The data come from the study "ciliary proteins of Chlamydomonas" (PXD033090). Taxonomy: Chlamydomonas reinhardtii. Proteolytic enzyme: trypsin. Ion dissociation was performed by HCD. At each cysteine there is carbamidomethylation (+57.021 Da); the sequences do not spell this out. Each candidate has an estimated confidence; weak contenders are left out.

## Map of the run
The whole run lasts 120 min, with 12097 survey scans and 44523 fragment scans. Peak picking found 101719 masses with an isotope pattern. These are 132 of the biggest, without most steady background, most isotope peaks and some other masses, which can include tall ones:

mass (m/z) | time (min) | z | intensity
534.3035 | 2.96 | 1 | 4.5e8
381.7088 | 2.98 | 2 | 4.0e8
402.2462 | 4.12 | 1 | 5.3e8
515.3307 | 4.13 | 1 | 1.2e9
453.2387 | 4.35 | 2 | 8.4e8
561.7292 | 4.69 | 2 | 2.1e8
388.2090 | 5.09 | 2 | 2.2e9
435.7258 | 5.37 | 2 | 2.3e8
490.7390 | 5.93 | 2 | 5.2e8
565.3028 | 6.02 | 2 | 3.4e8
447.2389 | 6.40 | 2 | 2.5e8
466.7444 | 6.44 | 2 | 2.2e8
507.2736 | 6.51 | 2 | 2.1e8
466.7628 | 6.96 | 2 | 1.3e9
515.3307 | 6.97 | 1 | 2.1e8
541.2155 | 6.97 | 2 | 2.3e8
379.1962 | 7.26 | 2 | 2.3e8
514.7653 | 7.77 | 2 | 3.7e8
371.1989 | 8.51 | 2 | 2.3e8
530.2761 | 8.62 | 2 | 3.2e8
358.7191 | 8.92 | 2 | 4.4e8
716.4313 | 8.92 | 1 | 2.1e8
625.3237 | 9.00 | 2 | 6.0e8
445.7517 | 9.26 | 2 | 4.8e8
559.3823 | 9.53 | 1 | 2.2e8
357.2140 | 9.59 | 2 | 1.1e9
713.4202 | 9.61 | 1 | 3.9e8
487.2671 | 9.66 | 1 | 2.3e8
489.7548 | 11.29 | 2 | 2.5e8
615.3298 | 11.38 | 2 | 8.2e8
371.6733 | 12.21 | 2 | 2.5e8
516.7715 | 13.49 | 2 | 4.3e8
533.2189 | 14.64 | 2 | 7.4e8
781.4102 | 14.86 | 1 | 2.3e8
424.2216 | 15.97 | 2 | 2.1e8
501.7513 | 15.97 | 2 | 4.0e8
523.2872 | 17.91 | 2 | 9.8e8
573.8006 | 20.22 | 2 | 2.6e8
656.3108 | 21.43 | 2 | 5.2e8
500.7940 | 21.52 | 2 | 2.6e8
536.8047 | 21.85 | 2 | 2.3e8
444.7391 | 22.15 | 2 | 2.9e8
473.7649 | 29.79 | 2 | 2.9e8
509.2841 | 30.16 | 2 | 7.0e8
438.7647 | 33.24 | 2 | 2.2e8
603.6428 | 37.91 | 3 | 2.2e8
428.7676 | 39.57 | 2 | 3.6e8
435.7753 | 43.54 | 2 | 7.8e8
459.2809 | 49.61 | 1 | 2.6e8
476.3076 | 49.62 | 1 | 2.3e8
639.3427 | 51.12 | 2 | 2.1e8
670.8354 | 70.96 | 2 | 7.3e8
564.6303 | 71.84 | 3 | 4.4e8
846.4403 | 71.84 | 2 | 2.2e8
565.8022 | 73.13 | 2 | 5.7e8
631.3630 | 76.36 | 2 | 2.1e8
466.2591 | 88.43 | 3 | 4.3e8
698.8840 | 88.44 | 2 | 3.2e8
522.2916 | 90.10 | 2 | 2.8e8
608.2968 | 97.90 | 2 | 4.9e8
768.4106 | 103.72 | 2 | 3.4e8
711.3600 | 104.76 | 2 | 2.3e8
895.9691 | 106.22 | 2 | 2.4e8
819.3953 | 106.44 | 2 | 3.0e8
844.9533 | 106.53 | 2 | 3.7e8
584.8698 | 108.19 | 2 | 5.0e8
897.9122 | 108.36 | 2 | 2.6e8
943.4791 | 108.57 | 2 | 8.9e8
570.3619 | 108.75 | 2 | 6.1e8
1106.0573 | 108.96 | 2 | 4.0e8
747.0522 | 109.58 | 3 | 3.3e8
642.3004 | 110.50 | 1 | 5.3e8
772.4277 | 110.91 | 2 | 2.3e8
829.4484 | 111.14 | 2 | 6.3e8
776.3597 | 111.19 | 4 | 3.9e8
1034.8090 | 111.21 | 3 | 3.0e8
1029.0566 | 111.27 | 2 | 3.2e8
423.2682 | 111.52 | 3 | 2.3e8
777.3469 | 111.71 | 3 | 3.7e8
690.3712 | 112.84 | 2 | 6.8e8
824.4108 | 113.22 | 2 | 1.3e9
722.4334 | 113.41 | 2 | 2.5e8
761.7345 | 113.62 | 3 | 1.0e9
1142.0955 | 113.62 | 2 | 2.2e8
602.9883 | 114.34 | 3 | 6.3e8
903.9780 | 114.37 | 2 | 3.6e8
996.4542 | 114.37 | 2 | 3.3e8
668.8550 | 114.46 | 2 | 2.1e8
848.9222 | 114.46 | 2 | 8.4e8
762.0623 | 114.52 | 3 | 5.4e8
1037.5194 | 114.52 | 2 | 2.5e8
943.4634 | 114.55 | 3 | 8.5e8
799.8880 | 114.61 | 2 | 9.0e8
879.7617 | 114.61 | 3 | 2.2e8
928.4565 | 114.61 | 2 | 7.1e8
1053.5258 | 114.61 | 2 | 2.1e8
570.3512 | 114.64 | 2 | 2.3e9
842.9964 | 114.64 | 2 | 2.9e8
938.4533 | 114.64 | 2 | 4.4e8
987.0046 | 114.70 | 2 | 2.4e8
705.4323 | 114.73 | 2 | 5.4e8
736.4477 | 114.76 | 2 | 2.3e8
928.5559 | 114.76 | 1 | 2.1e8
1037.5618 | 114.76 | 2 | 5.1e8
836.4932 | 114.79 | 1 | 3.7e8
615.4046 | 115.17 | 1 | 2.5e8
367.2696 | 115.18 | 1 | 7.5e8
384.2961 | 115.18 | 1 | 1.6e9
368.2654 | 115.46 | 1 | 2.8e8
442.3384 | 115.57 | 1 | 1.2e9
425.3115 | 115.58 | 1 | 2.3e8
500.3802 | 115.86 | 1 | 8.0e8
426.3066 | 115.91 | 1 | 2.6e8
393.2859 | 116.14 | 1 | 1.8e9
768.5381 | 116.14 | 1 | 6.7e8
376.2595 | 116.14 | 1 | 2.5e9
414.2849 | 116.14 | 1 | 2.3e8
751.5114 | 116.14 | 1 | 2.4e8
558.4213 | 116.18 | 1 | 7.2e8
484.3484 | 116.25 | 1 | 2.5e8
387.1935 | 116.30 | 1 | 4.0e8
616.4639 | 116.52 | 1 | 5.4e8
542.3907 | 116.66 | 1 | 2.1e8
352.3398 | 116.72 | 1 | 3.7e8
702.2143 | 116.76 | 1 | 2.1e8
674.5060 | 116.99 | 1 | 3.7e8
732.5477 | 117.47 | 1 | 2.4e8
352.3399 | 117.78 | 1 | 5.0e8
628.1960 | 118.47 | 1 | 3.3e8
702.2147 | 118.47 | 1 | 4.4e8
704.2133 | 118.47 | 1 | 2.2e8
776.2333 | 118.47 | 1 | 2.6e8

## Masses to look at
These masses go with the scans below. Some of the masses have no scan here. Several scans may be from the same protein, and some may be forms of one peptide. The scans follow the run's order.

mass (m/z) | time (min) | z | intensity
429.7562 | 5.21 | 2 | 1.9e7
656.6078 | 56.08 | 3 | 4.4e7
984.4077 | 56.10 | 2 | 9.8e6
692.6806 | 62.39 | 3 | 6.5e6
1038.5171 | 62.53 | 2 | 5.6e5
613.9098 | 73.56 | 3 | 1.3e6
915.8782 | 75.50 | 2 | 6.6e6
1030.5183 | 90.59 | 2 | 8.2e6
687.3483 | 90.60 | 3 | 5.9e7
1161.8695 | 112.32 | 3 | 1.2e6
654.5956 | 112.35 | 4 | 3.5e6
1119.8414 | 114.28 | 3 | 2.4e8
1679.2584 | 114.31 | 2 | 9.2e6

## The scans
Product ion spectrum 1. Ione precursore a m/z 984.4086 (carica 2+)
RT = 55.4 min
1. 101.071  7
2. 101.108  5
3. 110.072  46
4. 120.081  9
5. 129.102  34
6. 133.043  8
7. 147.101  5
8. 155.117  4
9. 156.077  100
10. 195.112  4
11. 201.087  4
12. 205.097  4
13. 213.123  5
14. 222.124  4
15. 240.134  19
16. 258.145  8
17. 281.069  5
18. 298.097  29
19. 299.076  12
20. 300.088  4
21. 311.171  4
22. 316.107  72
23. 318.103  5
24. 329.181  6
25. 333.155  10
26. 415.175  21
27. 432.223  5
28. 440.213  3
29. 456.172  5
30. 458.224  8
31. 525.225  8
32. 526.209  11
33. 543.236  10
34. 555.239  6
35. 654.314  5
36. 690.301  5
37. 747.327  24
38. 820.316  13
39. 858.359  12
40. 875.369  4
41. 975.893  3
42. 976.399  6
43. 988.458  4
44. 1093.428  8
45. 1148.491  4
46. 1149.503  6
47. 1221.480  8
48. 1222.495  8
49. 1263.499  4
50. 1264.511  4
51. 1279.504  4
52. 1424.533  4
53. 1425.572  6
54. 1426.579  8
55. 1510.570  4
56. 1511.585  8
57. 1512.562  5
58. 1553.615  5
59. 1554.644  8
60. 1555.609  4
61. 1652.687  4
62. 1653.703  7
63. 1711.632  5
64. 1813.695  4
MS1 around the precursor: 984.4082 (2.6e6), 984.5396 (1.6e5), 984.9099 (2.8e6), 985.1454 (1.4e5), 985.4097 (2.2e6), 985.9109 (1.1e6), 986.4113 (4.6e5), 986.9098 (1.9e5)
Best candidate: KEAESCDCLQGFQVCH, confident, 99%
Source protein: Tubulin beta-1/beta-2 chain (TUBB1, P04690)
Explained peaks: y1 (156.077), y2 (316.107), imm H (110.072), y2-18 (298.097), y6 (747.327), y3 (415.175), b2-18 (240.134), b7 (820.316), y7-17 (858.359), y4-17 (526.209), y4 (543.236), internal QGF (333.155), imm F (120.081), b9 (1093.428), b4 (458.224), imm C(cam) (133.043), b2 (258.145), b12 iso1 (1426.579), b10 (1221.480), y4-18 (525.225), imm Q (101.071), b14 iso1 (1653.703), b3 (329.181), b12 (1425.572), precursor-17^2+ iso1 (976.399), internal GFQV (432.223), a1 (101.108), y5 (690.301), b13 (1553.615), y10 iso1 (1264.511), b3-18 (311.171), y9 (1148.491), y8 (988.458), y10 (1263.499), internal EA (201.087), b14 (1652.687), internal GF (205.097), y12 (1510.570), y7 (875.369), precursor-17^2+ (975.893), b4-18 (440.213)

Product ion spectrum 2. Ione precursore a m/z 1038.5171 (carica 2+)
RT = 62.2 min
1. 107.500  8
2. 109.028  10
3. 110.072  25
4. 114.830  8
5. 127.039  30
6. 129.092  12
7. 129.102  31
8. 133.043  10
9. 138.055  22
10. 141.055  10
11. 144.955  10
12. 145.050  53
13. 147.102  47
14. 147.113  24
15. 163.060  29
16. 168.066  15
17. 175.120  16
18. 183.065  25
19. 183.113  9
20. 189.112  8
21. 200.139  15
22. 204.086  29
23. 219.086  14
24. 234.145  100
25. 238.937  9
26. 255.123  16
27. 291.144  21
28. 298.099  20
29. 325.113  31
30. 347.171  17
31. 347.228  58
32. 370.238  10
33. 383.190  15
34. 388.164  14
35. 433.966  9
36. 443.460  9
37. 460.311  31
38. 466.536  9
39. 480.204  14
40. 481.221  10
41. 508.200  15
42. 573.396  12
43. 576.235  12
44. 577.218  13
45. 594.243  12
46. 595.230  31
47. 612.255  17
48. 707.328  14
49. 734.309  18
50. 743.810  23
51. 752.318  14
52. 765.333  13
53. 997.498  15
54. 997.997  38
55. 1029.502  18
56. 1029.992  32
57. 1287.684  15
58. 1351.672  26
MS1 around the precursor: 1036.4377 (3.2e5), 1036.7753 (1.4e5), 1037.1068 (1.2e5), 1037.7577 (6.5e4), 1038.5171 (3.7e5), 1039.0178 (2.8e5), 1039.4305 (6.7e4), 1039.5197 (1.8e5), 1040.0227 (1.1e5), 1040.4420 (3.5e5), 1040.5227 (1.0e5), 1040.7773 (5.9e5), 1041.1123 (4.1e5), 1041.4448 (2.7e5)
Best candidate: QVCHSLGGGTGSGM(ox)GTLLISK, fairly confident, 90%
Source protein: Tubulin beta-1/beta-2 chain (TUBB1, P04690)
Explained peaks: y2 (234.145), y3 (347.228), precursor-17^2+ (1029.992), y4 (460.311), b5-17 (595.230), y1-18 (129.102), imm H (110.072), y1 (147.113), b16-17^2+ (743.810), precursor-18^2+ (1029.502), b5 (612.255), y15-64 (1287.684), b4-17 (508.200), a2 (200.139), b16^2+ (752.318), b6-18 (707.328), b3 (388.164), b7-17 (765.333), y5 (573.396), b5-18 (594.243), imm C(cam) (133.043)

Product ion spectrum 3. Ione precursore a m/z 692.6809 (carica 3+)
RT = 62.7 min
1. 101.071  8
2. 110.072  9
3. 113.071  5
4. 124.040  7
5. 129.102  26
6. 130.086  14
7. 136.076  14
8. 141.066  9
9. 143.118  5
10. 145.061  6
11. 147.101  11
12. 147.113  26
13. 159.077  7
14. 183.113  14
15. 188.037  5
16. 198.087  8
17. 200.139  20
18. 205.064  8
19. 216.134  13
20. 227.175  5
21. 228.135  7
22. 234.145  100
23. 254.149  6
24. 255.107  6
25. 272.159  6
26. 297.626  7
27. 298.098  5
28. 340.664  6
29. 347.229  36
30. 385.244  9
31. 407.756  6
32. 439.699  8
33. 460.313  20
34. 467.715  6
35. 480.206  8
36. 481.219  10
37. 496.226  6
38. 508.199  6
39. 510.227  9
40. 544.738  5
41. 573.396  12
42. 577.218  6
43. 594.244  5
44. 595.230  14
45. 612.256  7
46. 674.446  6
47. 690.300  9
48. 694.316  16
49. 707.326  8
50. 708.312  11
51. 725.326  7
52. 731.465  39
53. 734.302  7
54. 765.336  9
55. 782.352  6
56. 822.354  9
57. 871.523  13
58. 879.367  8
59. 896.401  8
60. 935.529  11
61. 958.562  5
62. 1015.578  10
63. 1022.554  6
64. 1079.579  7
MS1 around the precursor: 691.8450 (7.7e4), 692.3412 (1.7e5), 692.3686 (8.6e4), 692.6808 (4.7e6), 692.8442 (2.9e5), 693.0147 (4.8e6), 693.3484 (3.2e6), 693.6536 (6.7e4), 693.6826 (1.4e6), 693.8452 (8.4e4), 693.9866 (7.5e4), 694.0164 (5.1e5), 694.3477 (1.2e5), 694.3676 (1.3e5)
Same neutral mass as scan 2, at another charge. Recurring here: that scan's b5, y1, y2, y3, y4 and y5.
Best candidate: QVCHSLGGGTGSGM(ox)GTLLISK, confident, 99%
Source protein: Tubulin beta-1/beta-2 chain (TUBB1, P04690)
Explained peaks: y2 (234.145), y7 (731.465), y3 (347.229), y1-18 (129.102), y1 (147.113), a2 (200.139), y4 (460.313), b5-17 (595.230), y1-17 (130.086), y2-18 (216.134), y9-64 (871.523), y5 (573.396), y9 (935.529), b6-17 (708.312), y11-64 (1015.578), b7-17 (765.336), internal GT-18 (141.066), b8-17 (822.354), imm H (110.072), internal GTLL (385.244), b9-17 (879.367), internal GM(ox) (205.064), b6-18 (707.326), b9 (896.401), a1 (101.071), b9-18^2+ (439.699), y11 (1079.579), internal GT (159.077), b5 (612.256), b5-18^2+ (297.626), b2 (228.135), y10 (1022.554), b7 (782.352), internal GTL (272.159), b4-17 (508.199), y6 (674.446), internal GS (145.061), internal GTL-18 (254.149), internal CH (298.098), y10-64 (958.562), b5-18 (594.244), internal LL (227.175)

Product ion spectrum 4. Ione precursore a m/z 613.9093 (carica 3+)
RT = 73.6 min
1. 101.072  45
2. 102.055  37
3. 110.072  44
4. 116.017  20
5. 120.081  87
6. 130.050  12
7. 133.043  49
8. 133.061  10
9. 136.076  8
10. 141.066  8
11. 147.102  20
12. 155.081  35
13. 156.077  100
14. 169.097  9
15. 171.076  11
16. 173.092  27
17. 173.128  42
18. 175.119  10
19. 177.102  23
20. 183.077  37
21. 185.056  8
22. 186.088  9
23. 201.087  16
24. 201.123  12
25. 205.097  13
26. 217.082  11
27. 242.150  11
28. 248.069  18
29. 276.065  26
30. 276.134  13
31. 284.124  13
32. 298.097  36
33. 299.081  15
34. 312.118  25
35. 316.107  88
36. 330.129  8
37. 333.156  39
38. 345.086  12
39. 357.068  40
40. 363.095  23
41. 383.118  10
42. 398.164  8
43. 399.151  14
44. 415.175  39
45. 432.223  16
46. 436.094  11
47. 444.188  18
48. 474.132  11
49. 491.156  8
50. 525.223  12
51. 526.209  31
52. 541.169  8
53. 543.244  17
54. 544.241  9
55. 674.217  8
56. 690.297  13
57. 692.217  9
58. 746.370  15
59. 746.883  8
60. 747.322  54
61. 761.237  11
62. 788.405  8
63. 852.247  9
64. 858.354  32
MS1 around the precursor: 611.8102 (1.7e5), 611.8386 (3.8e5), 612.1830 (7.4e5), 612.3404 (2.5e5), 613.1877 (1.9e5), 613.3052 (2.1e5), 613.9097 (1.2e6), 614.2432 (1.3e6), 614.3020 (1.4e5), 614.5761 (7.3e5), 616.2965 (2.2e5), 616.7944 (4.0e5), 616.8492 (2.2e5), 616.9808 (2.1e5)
Relative to scan 1, the neutral mass is about 128.10 Da lighter. The peaks in common include scan 1's y1, y2, y3, y5 and y6. Shifted by that mass: scan 1's b3 to 201.087 (b2 here), b4 to 330.129 (b3 here), b7 to 692.217 (b6 here).
Best candidate: EAESCDCLQGFQVCH, confident, 99%
Source protein: Tubulin beta-1/beta-2 chain (TUBB1, P04690)
Explained peaks: y1 (156.077), y2 (316.107), imm F (120.081), y6 (747.322), imm C(cam) (133.043), imm Q (101.072), imm H (110.072), y3 (415.175), internal QGF (333.156), a1 (102.055), b2-18 (183.077), y2-18 (298.097), y7-17 (858.354), y4-17 (526.209), a2 (173.092), internal CD (276.065), b3-18 (312.118), internal GF-28 (177.102), internal SCD (363.095), internal SC (248.069), internal GFQV (432.223), b2 (201.087), b4-18 (399.151), y5 (690.297), internal FQ (276.134), internal GF (205.097), internal SCD-18 (345.086), y4-18 (525.223), internal CDC (436.094), internal ES (217.082), internal LQ (242.150), internal QG (186.088), b7 (852.247), b6 (692.217), b3 (330.129)

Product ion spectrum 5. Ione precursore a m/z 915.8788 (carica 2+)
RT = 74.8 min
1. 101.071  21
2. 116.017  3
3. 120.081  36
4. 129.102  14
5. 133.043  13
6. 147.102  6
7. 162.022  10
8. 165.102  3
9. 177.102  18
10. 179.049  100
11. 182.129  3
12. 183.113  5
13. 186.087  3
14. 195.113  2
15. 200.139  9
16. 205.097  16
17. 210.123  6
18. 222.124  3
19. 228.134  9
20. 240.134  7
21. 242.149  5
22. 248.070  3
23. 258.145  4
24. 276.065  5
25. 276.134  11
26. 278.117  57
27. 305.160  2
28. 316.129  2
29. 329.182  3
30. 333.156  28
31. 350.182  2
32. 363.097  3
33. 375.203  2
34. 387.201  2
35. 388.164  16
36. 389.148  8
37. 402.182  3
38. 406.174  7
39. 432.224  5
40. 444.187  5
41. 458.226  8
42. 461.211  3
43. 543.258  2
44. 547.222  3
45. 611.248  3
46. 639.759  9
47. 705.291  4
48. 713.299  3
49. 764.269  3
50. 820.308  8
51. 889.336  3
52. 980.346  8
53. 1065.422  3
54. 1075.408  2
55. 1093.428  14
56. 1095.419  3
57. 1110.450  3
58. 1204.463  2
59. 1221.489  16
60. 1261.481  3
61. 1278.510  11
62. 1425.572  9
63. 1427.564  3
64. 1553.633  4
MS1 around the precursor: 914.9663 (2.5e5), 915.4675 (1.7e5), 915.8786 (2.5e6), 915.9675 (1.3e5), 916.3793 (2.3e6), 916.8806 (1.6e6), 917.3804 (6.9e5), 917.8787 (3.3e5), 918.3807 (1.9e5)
Relative to scan 1, this peptide measures about 137.06 Da lighter. Recurring here: scan 1's b2, b3, b4, b7, b9, b10, b12 and b13. Shifted by that mass: that scan's y2 to 179.049 (y1 here), y3 to 278.117 (y2 here), y4 to 406.174 (y3 here).
Best candidate: KEAESCDCLQGFQVC, confident, 99%
Source protein: Tubulin beta-1/beta-2 chain (TUBB1, P04690)
Explained peaks: y1 (179.049), y2 (278.117), imm F (120.081), internal QGF (333.156), imm Q (101.071), internal GF-28 (177.102), internal GF (205.097), y3-18 (388.164), b10 (1221.489), b9 (1093.428), imm C(cam) (133.043), internal FQ (276.134), b11 (1278.510), internal QV (228.134), b12 (1425.572), b11^2+ (639.759), internal QV-28 (200.139), b4 (458.226), y3-17 (389.148), b7 (820.308), b8 (980.346), y3 (406.174), b2-18 (240.134), internal GFQV (432.224), internal LQ (242.149), internal CD (276.065), b13 (1553.633), b6 (705.291), b2 (258.145), internal QGFQ (461.211), b11-17 (1261.481), b3 (329.182), internal QG (186.087), internal SC (248.070), b9^2+ (547.222), b10^2+ (611.248), b12^2+ (713.299), internal SCD (363.097), internal CLQ (402.182), b10-17 (1204.463), internal FQV (375.203)

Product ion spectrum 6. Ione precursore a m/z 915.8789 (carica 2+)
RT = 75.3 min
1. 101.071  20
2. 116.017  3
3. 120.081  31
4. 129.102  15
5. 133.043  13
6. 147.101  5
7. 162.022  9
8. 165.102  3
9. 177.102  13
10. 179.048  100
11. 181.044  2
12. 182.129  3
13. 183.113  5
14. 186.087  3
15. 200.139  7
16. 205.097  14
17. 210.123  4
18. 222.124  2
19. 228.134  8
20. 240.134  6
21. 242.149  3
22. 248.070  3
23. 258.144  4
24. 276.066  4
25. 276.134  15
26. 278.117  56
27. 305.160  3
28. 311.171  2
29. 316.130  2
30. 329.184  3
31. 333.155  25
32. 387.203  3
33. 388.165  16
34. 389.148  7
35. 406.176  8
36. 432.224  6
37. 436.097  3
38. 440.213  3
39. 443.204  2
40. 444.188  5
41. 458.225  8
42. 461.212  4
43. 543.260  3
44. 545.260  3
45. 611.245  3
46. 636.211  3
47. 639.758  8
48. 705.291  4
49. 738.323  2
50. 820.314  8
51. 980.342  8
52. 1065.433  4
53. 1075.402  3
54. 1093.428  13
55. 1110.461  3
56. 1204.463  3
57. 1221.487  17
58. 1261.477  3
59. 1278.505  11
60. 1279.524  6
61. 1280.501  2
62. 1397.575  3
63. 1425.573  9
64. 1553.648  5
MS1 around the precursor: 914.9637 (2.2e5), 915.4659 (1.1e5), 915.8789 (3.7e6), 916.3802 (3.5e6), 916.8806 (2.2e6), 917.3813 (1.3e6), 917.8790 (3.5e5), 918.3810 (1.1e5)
The same precursor as scan 5. Recurring here: scan 5's b10^2+, b11, b11^2+, b12, b13, y1, y2 and y3.
Best candidate: KEAESCDCLQGFQVC, confident, 99%
Source protein: Tubulin beta-1/beta-2 chain (TUBB1, P04690)
Explained peaks: y1 (179.048), y2 (278.117), imm F (120.081), internal QGF (333.155), imm Q (101.071), b10 (1221.487), y3-18 (388.165), internal FQ (276.134), internal GF (205.097), internal GF-28 (177.102), b9 (1093.428), imm C(cam) (133.043), b11 (1278.505), b12 (1425.573), b4 (458.225), y3 (406.176), b7 (820.314), b8 (980.342), internal QV (228.134), b11^2+ (639.758), y3-17 (389.148), internal QV-28 (200.139), b2-18 (240.134), internal GFQV (432.224), b13 (1553.648), internal QGFQ (461.212), internal CD (276.066), b2 (258.144), a9 (1065.433), b6 (705.291), internal LQ (242.149), b3 (329.184), b9-18 (1075.402), b5 (545.260), b10-17 (1204.463), b11-17 (1261.477), internal QG (186.087), internal SC (248.070), internal CDC (436.097), b4-18 (440.213), a12 (1397.575), b10^2+ (611.245), y6 (738.323), b3-18 (311.171)

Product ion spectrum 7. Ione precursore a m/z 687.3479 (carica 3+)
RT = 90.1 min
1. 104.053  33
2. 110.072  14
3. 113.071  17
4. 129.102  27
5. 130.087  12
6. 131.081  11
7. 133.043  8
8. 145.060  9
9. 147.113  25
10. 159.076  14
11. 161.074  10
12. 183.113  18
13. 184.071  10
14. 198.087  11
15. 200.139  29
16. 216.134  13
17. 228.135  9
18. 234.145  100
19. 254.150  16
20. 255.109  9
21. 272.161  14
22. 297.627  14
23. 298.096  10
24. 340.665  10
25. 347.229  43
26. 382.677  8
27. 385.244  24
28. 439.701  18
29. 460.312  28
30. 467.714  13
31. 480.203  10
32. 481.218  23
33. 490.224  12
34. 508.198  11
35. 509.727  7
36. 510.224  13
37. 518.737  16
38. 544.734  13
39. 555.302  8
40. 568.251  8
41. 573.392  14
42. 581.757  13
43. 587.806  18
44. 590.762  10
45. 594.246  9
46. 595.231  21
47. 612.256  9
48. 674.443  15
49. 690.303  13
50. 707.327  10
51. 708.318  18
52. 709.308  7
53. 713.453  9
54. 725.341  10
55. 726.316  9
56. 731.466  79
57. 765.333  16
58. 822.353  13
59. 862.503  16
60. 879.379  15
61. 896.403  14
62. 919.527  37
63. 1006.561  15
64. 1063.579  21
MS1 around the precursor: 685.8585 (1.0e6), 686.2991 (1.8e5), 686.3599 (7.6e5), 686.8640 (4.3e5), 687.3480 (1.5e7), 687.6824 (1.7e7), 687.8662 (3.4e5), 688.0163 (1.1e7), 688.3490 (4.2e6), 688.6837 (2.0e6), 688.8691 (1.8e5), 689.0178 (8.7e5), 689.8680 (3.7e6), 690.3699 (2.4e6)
Relative to scan 2, the neutral mass is about 16.00 Da lighter. Shared peaks include scan 2's b5, y1, y2, y3, y4 and y5.
Best candidate: QVCHSLGGGTGSGMGTLLISK, confident, 99%
Source protein: Tubulin beta-1/beta-2 chain (TUBB1, P04690)
Explained peaks: y2 (234.145), y7 (731.466), y3 (347.229), y9 (919.527), imm M (104.053), a2 (200.139), y4 (460.312), y1-18 (129.102), y1 (147.113), internal GTLL (385.244), y11 (1063.579), b5-17 (595.231), b6-17 (708.318), b9-18^2+ (439.701), y8 (862.503), internal GTL-18 (254.150), b11-18^2+ (518.737), b7-17 (765.333), b9-17 (879.379), y10 (1006.561), y6 (674.443), b9 (896.403), y5 (573.392), b5-18^2+ (297.627), imm H (110.072), internal GT (159.076), internal GTL (272.161), b8-17 (822.353), y2-18 (216.134), y1-17 (130.087), b10-18^2+ (490.224), b4-17 (508.198), internal GT-28 (131.081), internal CH (298.096), b13-18^2+ (590.762), b6 (725.341), b6-18 (707.327), y7-18 (713.453), internal GS (145.060), b5 (612.256), b5-18 (594.246), b2 (228.135), b7-18^2+ (382.677), imm C(cam) (133.043)

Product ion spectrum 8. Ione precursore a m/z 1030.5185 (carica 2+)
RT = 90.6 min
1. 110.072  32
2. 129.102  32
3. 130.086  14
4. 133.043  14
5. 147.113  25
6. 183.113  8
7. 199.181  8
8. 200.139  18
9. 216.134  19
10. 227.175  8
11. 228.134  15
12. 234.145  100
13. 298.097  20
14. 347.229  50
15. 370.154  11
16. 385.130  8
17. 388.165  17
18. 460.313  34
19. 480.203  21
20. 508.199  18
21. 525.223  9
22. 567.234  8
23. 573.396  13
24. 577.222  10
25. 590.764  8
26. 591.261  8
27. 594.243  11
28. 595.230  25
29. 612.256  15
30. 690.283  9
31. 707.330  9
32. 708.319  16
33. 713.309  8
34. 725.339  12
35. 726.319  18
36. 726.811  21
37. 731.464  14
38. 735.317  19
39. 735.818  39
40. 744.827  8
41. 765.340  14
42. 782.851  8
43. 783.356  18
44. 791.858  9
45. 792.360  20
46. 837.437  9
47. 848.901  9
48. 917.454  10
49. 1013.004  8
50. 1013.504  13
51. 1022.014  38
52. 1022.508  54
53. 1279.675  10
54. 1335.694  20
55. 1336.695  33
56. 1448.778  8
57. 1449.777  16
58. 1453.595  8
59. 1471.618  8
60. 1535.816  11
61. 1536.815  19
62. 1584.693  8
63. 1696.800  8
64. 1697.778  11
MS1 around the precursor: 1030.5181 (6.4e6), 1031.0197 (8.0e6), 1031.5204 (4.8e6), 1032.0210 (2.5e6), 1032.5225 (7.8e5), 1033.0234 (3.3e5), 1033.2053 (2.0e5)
The same neutral mass as scan 7, in a different charge state and at about the same time. Shared peaks include that scan's b5, b6, y1, y2, y3, y4, y5 and y7.
Best candidate: QVCHSLGGGTGSGMGTLLISK, confident, 99%
Source protein: Tubulin beta-1/beta-2 chain (TUBB1, P04690)
Explained peaks: y2 (234.145), y3 (347.229), y4 (460.313), y1-18 (129.102), imm H (110.072), y1 (147.113), b5-17 (595.230), internal CH (298.097), y15 (1335.694), b16-18^2+ (735.317), y2-18 (216.134), y17 iso1 (1536.815), b4-17 (508.199), a2 (200.139), b3 (388.165), b6-17 (708.319), b2 (228.134), b5 (612.256), y7 (731.464), y1-17 (130.086), b7-17 (765.340), imm C(cam) (133.043), y5 (573.396), b6 (725.339), y17 (1535.816), b3-18 (370.154), b5-18 (594.243), b4 (525.223), b17-18^2+ (791.858), b6-18 (707.330), internal LL (227.175), internal CHS (385.130), b13-18^2+ iso1 (591.261), y16 (1448.778), internal LL-28 (199.181), b13-18^2+ (590.764)

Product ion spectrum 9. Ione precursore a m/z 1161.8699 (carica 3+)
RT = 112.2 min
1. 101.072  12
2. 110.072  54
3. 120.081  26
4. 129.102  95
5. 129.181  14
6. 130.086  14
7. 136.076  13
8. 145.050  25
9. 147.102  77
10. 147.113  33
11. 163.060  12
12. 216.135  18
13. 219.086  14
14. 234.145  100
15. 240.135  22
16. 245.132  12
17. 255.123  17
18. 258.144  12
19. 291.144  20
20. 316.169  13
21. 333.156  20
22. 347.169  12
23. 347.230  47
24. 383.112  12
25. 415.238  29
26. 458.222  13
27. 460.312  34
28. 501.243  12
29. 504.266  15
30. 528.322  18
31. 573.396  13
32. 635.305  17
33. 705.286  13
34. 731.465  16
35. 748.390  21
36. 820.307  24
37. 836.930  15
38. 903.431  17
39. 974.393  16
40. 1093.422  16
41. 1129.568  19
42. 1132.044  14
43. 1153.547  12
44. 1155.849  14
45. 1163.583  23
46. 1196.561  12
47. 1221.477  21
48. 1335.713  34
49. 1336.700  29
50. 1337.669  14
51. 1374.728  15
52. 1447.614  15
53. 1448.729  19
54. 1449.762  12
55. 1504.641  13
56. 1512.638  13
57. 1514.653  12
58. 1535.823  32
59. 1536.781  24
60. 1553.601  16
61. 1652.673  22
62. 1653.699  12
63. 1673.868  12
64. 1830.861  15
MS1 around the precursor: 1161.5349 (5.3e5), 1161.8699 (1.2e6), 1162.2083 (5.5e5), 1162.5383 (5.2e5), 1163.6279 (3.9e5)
Best candidate: KEAESCDCLQGFQ(-nh3)VCHSLGGGTGSGM(ox)GTLLISK, doubtful, 25%
Source protein: Tubulin beta-1/beta-2 chain (TUBB1, P04690), if the peptide is right
Explained peaks: y2 (234.145), y1-18 (129.102), imm H (110.072), y3 (347.230), y4 (460.312), y1 (147.113), imm F (120.081), b7 (820.307), y12-17 (1163.583), b2-18 (240.135), b10 (1221.477), internal QGF (333.156), y2-18 (216.135), b9 (1093.422), y7 (731.465), y19-18 (1830.861), y23^2+ (1132.044), y1-17 (130.086), precursor-18^3+ (1155.849), y5 (573.396), b4 (458.222), b29^2+ (1512.638), b6 (705.286), b2 (258.144), imm Q (101.072)

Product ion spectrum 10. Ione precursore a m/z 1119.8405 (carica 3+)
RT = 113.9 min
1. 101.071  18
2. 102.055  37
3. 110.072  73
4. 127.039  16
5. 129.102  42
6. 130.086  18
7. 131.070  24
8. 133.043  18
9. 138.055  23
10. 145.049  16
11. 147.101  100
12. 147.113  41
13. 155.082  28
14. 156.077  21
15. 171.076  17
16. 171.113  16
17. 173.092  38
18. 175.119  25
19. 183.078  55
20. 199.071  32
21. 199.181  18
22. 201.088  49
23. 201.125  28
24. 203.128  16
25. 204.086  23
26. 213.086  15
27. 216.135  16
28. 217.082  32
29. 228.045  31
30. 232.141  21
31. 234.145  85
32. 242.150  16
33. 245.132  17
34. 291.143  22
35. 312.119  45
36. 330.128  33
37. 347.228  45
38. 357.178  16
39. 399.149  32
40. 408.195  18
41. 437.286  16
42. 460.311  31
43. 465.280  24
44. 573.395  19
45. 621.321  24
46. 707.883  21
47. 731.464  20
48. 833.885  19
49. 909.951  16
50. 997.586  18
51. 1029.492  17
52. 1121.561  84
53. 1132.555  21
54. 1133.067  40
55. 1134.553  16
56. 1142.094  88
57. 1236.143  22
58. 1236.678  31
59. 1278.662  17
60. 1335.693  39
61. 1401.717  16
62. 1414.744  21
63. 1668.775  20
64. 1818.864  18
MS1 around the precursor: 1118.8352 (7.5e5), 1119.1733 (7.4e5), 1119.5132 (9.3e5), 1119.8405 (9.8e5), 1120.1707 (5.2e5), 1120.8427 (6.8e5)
Best candidate: EAESCDCLQGFQVCHSLGGGTGSGMGTLLISK isolated at M+1, fairly confident, 85%
Source protein: Tubulin beta-1/beta-2 chain (TUBB1, P04690)
Explained peaks: y2 (234.145), imm H (110.072), b2-18 (183.078), b2 (201.088), b3-18 (312.119), y3 (347.228), y1-18 (129.102), y1 (147.113), y15 (1335.693), a2 (173.092), a1 (102.055), b3 (330.128), b4-18 (399.149), y4 (460.311), y23^2+ (1132.555), y7 (731.464), y5 (573.395), y1-17 (130.086), imm C(cam) (133.043), imm Q (101.071), y14 (1278.662), y2-18 (216.135)

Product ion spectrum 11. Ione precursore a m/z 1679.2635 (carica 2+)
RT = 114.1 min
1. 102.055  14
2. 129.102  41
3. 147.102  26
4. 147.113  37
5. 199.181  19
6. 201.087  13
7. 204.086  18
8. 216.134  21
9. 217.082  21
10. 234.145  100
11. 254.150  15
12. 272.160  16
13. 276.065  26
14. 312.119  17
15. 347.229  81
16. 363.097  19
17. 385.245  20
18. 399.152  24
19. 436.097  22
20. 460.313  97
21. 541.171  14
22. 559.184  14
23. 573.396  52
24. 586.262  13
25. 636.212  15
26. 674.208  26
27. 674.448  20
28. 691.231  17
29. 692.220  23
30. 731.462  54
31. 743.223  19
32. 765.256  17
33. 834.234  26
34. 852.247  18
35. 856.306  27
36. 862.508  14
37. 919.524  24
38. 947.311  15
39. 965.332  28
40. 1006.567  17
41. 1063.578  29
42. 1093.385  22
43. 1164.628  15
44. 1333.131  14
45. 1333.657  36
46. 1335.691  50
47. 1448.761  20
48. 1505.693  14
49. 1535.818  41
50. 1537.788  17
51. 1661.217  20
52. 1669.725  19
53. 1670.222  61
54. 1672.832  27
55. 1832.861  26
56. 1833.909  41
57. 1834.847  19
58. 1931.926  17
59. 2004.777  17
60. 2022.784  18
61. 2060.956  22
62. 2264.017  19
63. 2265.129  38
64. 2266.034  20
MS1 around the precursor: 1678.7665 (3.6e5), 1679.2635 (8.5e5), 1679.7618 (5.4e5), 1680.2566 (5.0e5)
Best candidate: EAESCDCLQGFQVCHSLGGGTGSGMGTLLISK isolated at M+1, tentative, 60% / EAESCDCLQGFQ(deam)VCHSLGGGTGSGMGTLLISK, doubtful, 35%
Source protein: Tubulin beta-1/beta-2 chain (TUBB1, P04690)
Explained peaks (top candidate): y2 (234.145), y4 (460.313), y3 (347.229), precursor-17^2+ (1670.222), y7 (731.462), y5 (573.396), y15 (1335.691), y17 (1535.818), y1-18 (129.102), y1 (147.113), y11 (1063.578), b8 (965.332), internal CD (276.065), b6-18 (674.208), b7-18 (834.234), y9 (919.524), b4-18 (399.152), b6 (692.220), internal CDC (436.097), b9 (1093.385), internal ES (217.082), y2-18 (216.134), y6 (674.448), y16 (1448.761), internal GTLL (385.245), internal SCD (363.097), precursor-18^2+ (1669.725), b7 (852.247), b17-17 (2004.777), y10 (1006.567), b3-18 (312.119), internal GTL (272.160), b8-18 (947.311), internal GTL-18 (254.150), y12 (1164.628), b5-18 (559.184), y26^2+ (1333.131), y8 (862.508), a1 (102.055), y29-17^2+ (1505.693), b2 (201.087)

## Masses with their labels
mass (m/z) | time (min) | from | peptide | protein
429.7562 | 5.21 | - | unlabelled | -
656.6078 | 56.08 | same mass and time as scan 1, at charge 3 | KEAESCDCLQGFQVCH | TUBB1
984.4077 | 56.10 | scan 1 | KEAESCDCLQGFQVCH | TUBB1
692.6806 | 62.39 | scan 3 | QVCHSLGGGTGSGM(ox)GTLLISK | TUBB1
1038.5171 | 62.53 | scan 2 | QVCHSLGGGTGSGM(ox)GTLLISK | TUBB1
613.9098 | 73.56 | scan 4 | EAESCDCLQGFQVCH | TUBB1
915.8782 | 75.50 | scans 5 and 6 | KEAESCDCLQGFQVC | TUBB1
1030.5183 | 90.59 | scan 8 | QVCHSLGGGTGSGMGTLLISK | TUBB1
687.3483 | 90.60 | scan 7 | QVCHSLGGGTGSGMGTLLISK | TUBB1
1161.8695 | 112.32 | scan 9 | KEAESCDCLQGFQ(-nh3)VCHSLGGGTGSGM(ox)GTLLISK (only a guess) | TUBB1, if the peptide is right
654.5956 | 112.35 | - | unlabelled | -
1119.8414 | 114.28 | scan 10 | EAESCDCLQGFQVCHSLGGGTGSGMGTLLISK isolated at M+1 | TUBB1
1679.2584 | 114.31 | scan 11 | EAESCDCLQGFQVCHSLGGGTGSGMGTLLISK isolated at M+1 (uncertain) | TUBB1

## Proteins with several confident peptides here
- Scans 1, 2, 3, 4, 5, 6, 7, 8, 10 and 11: 5 peptides of Tubulin beta-1/beta-2 chain (TUBB1, P04690). These scans cover residues 122-154 of its 443 residues. Scan 9 may belong here too.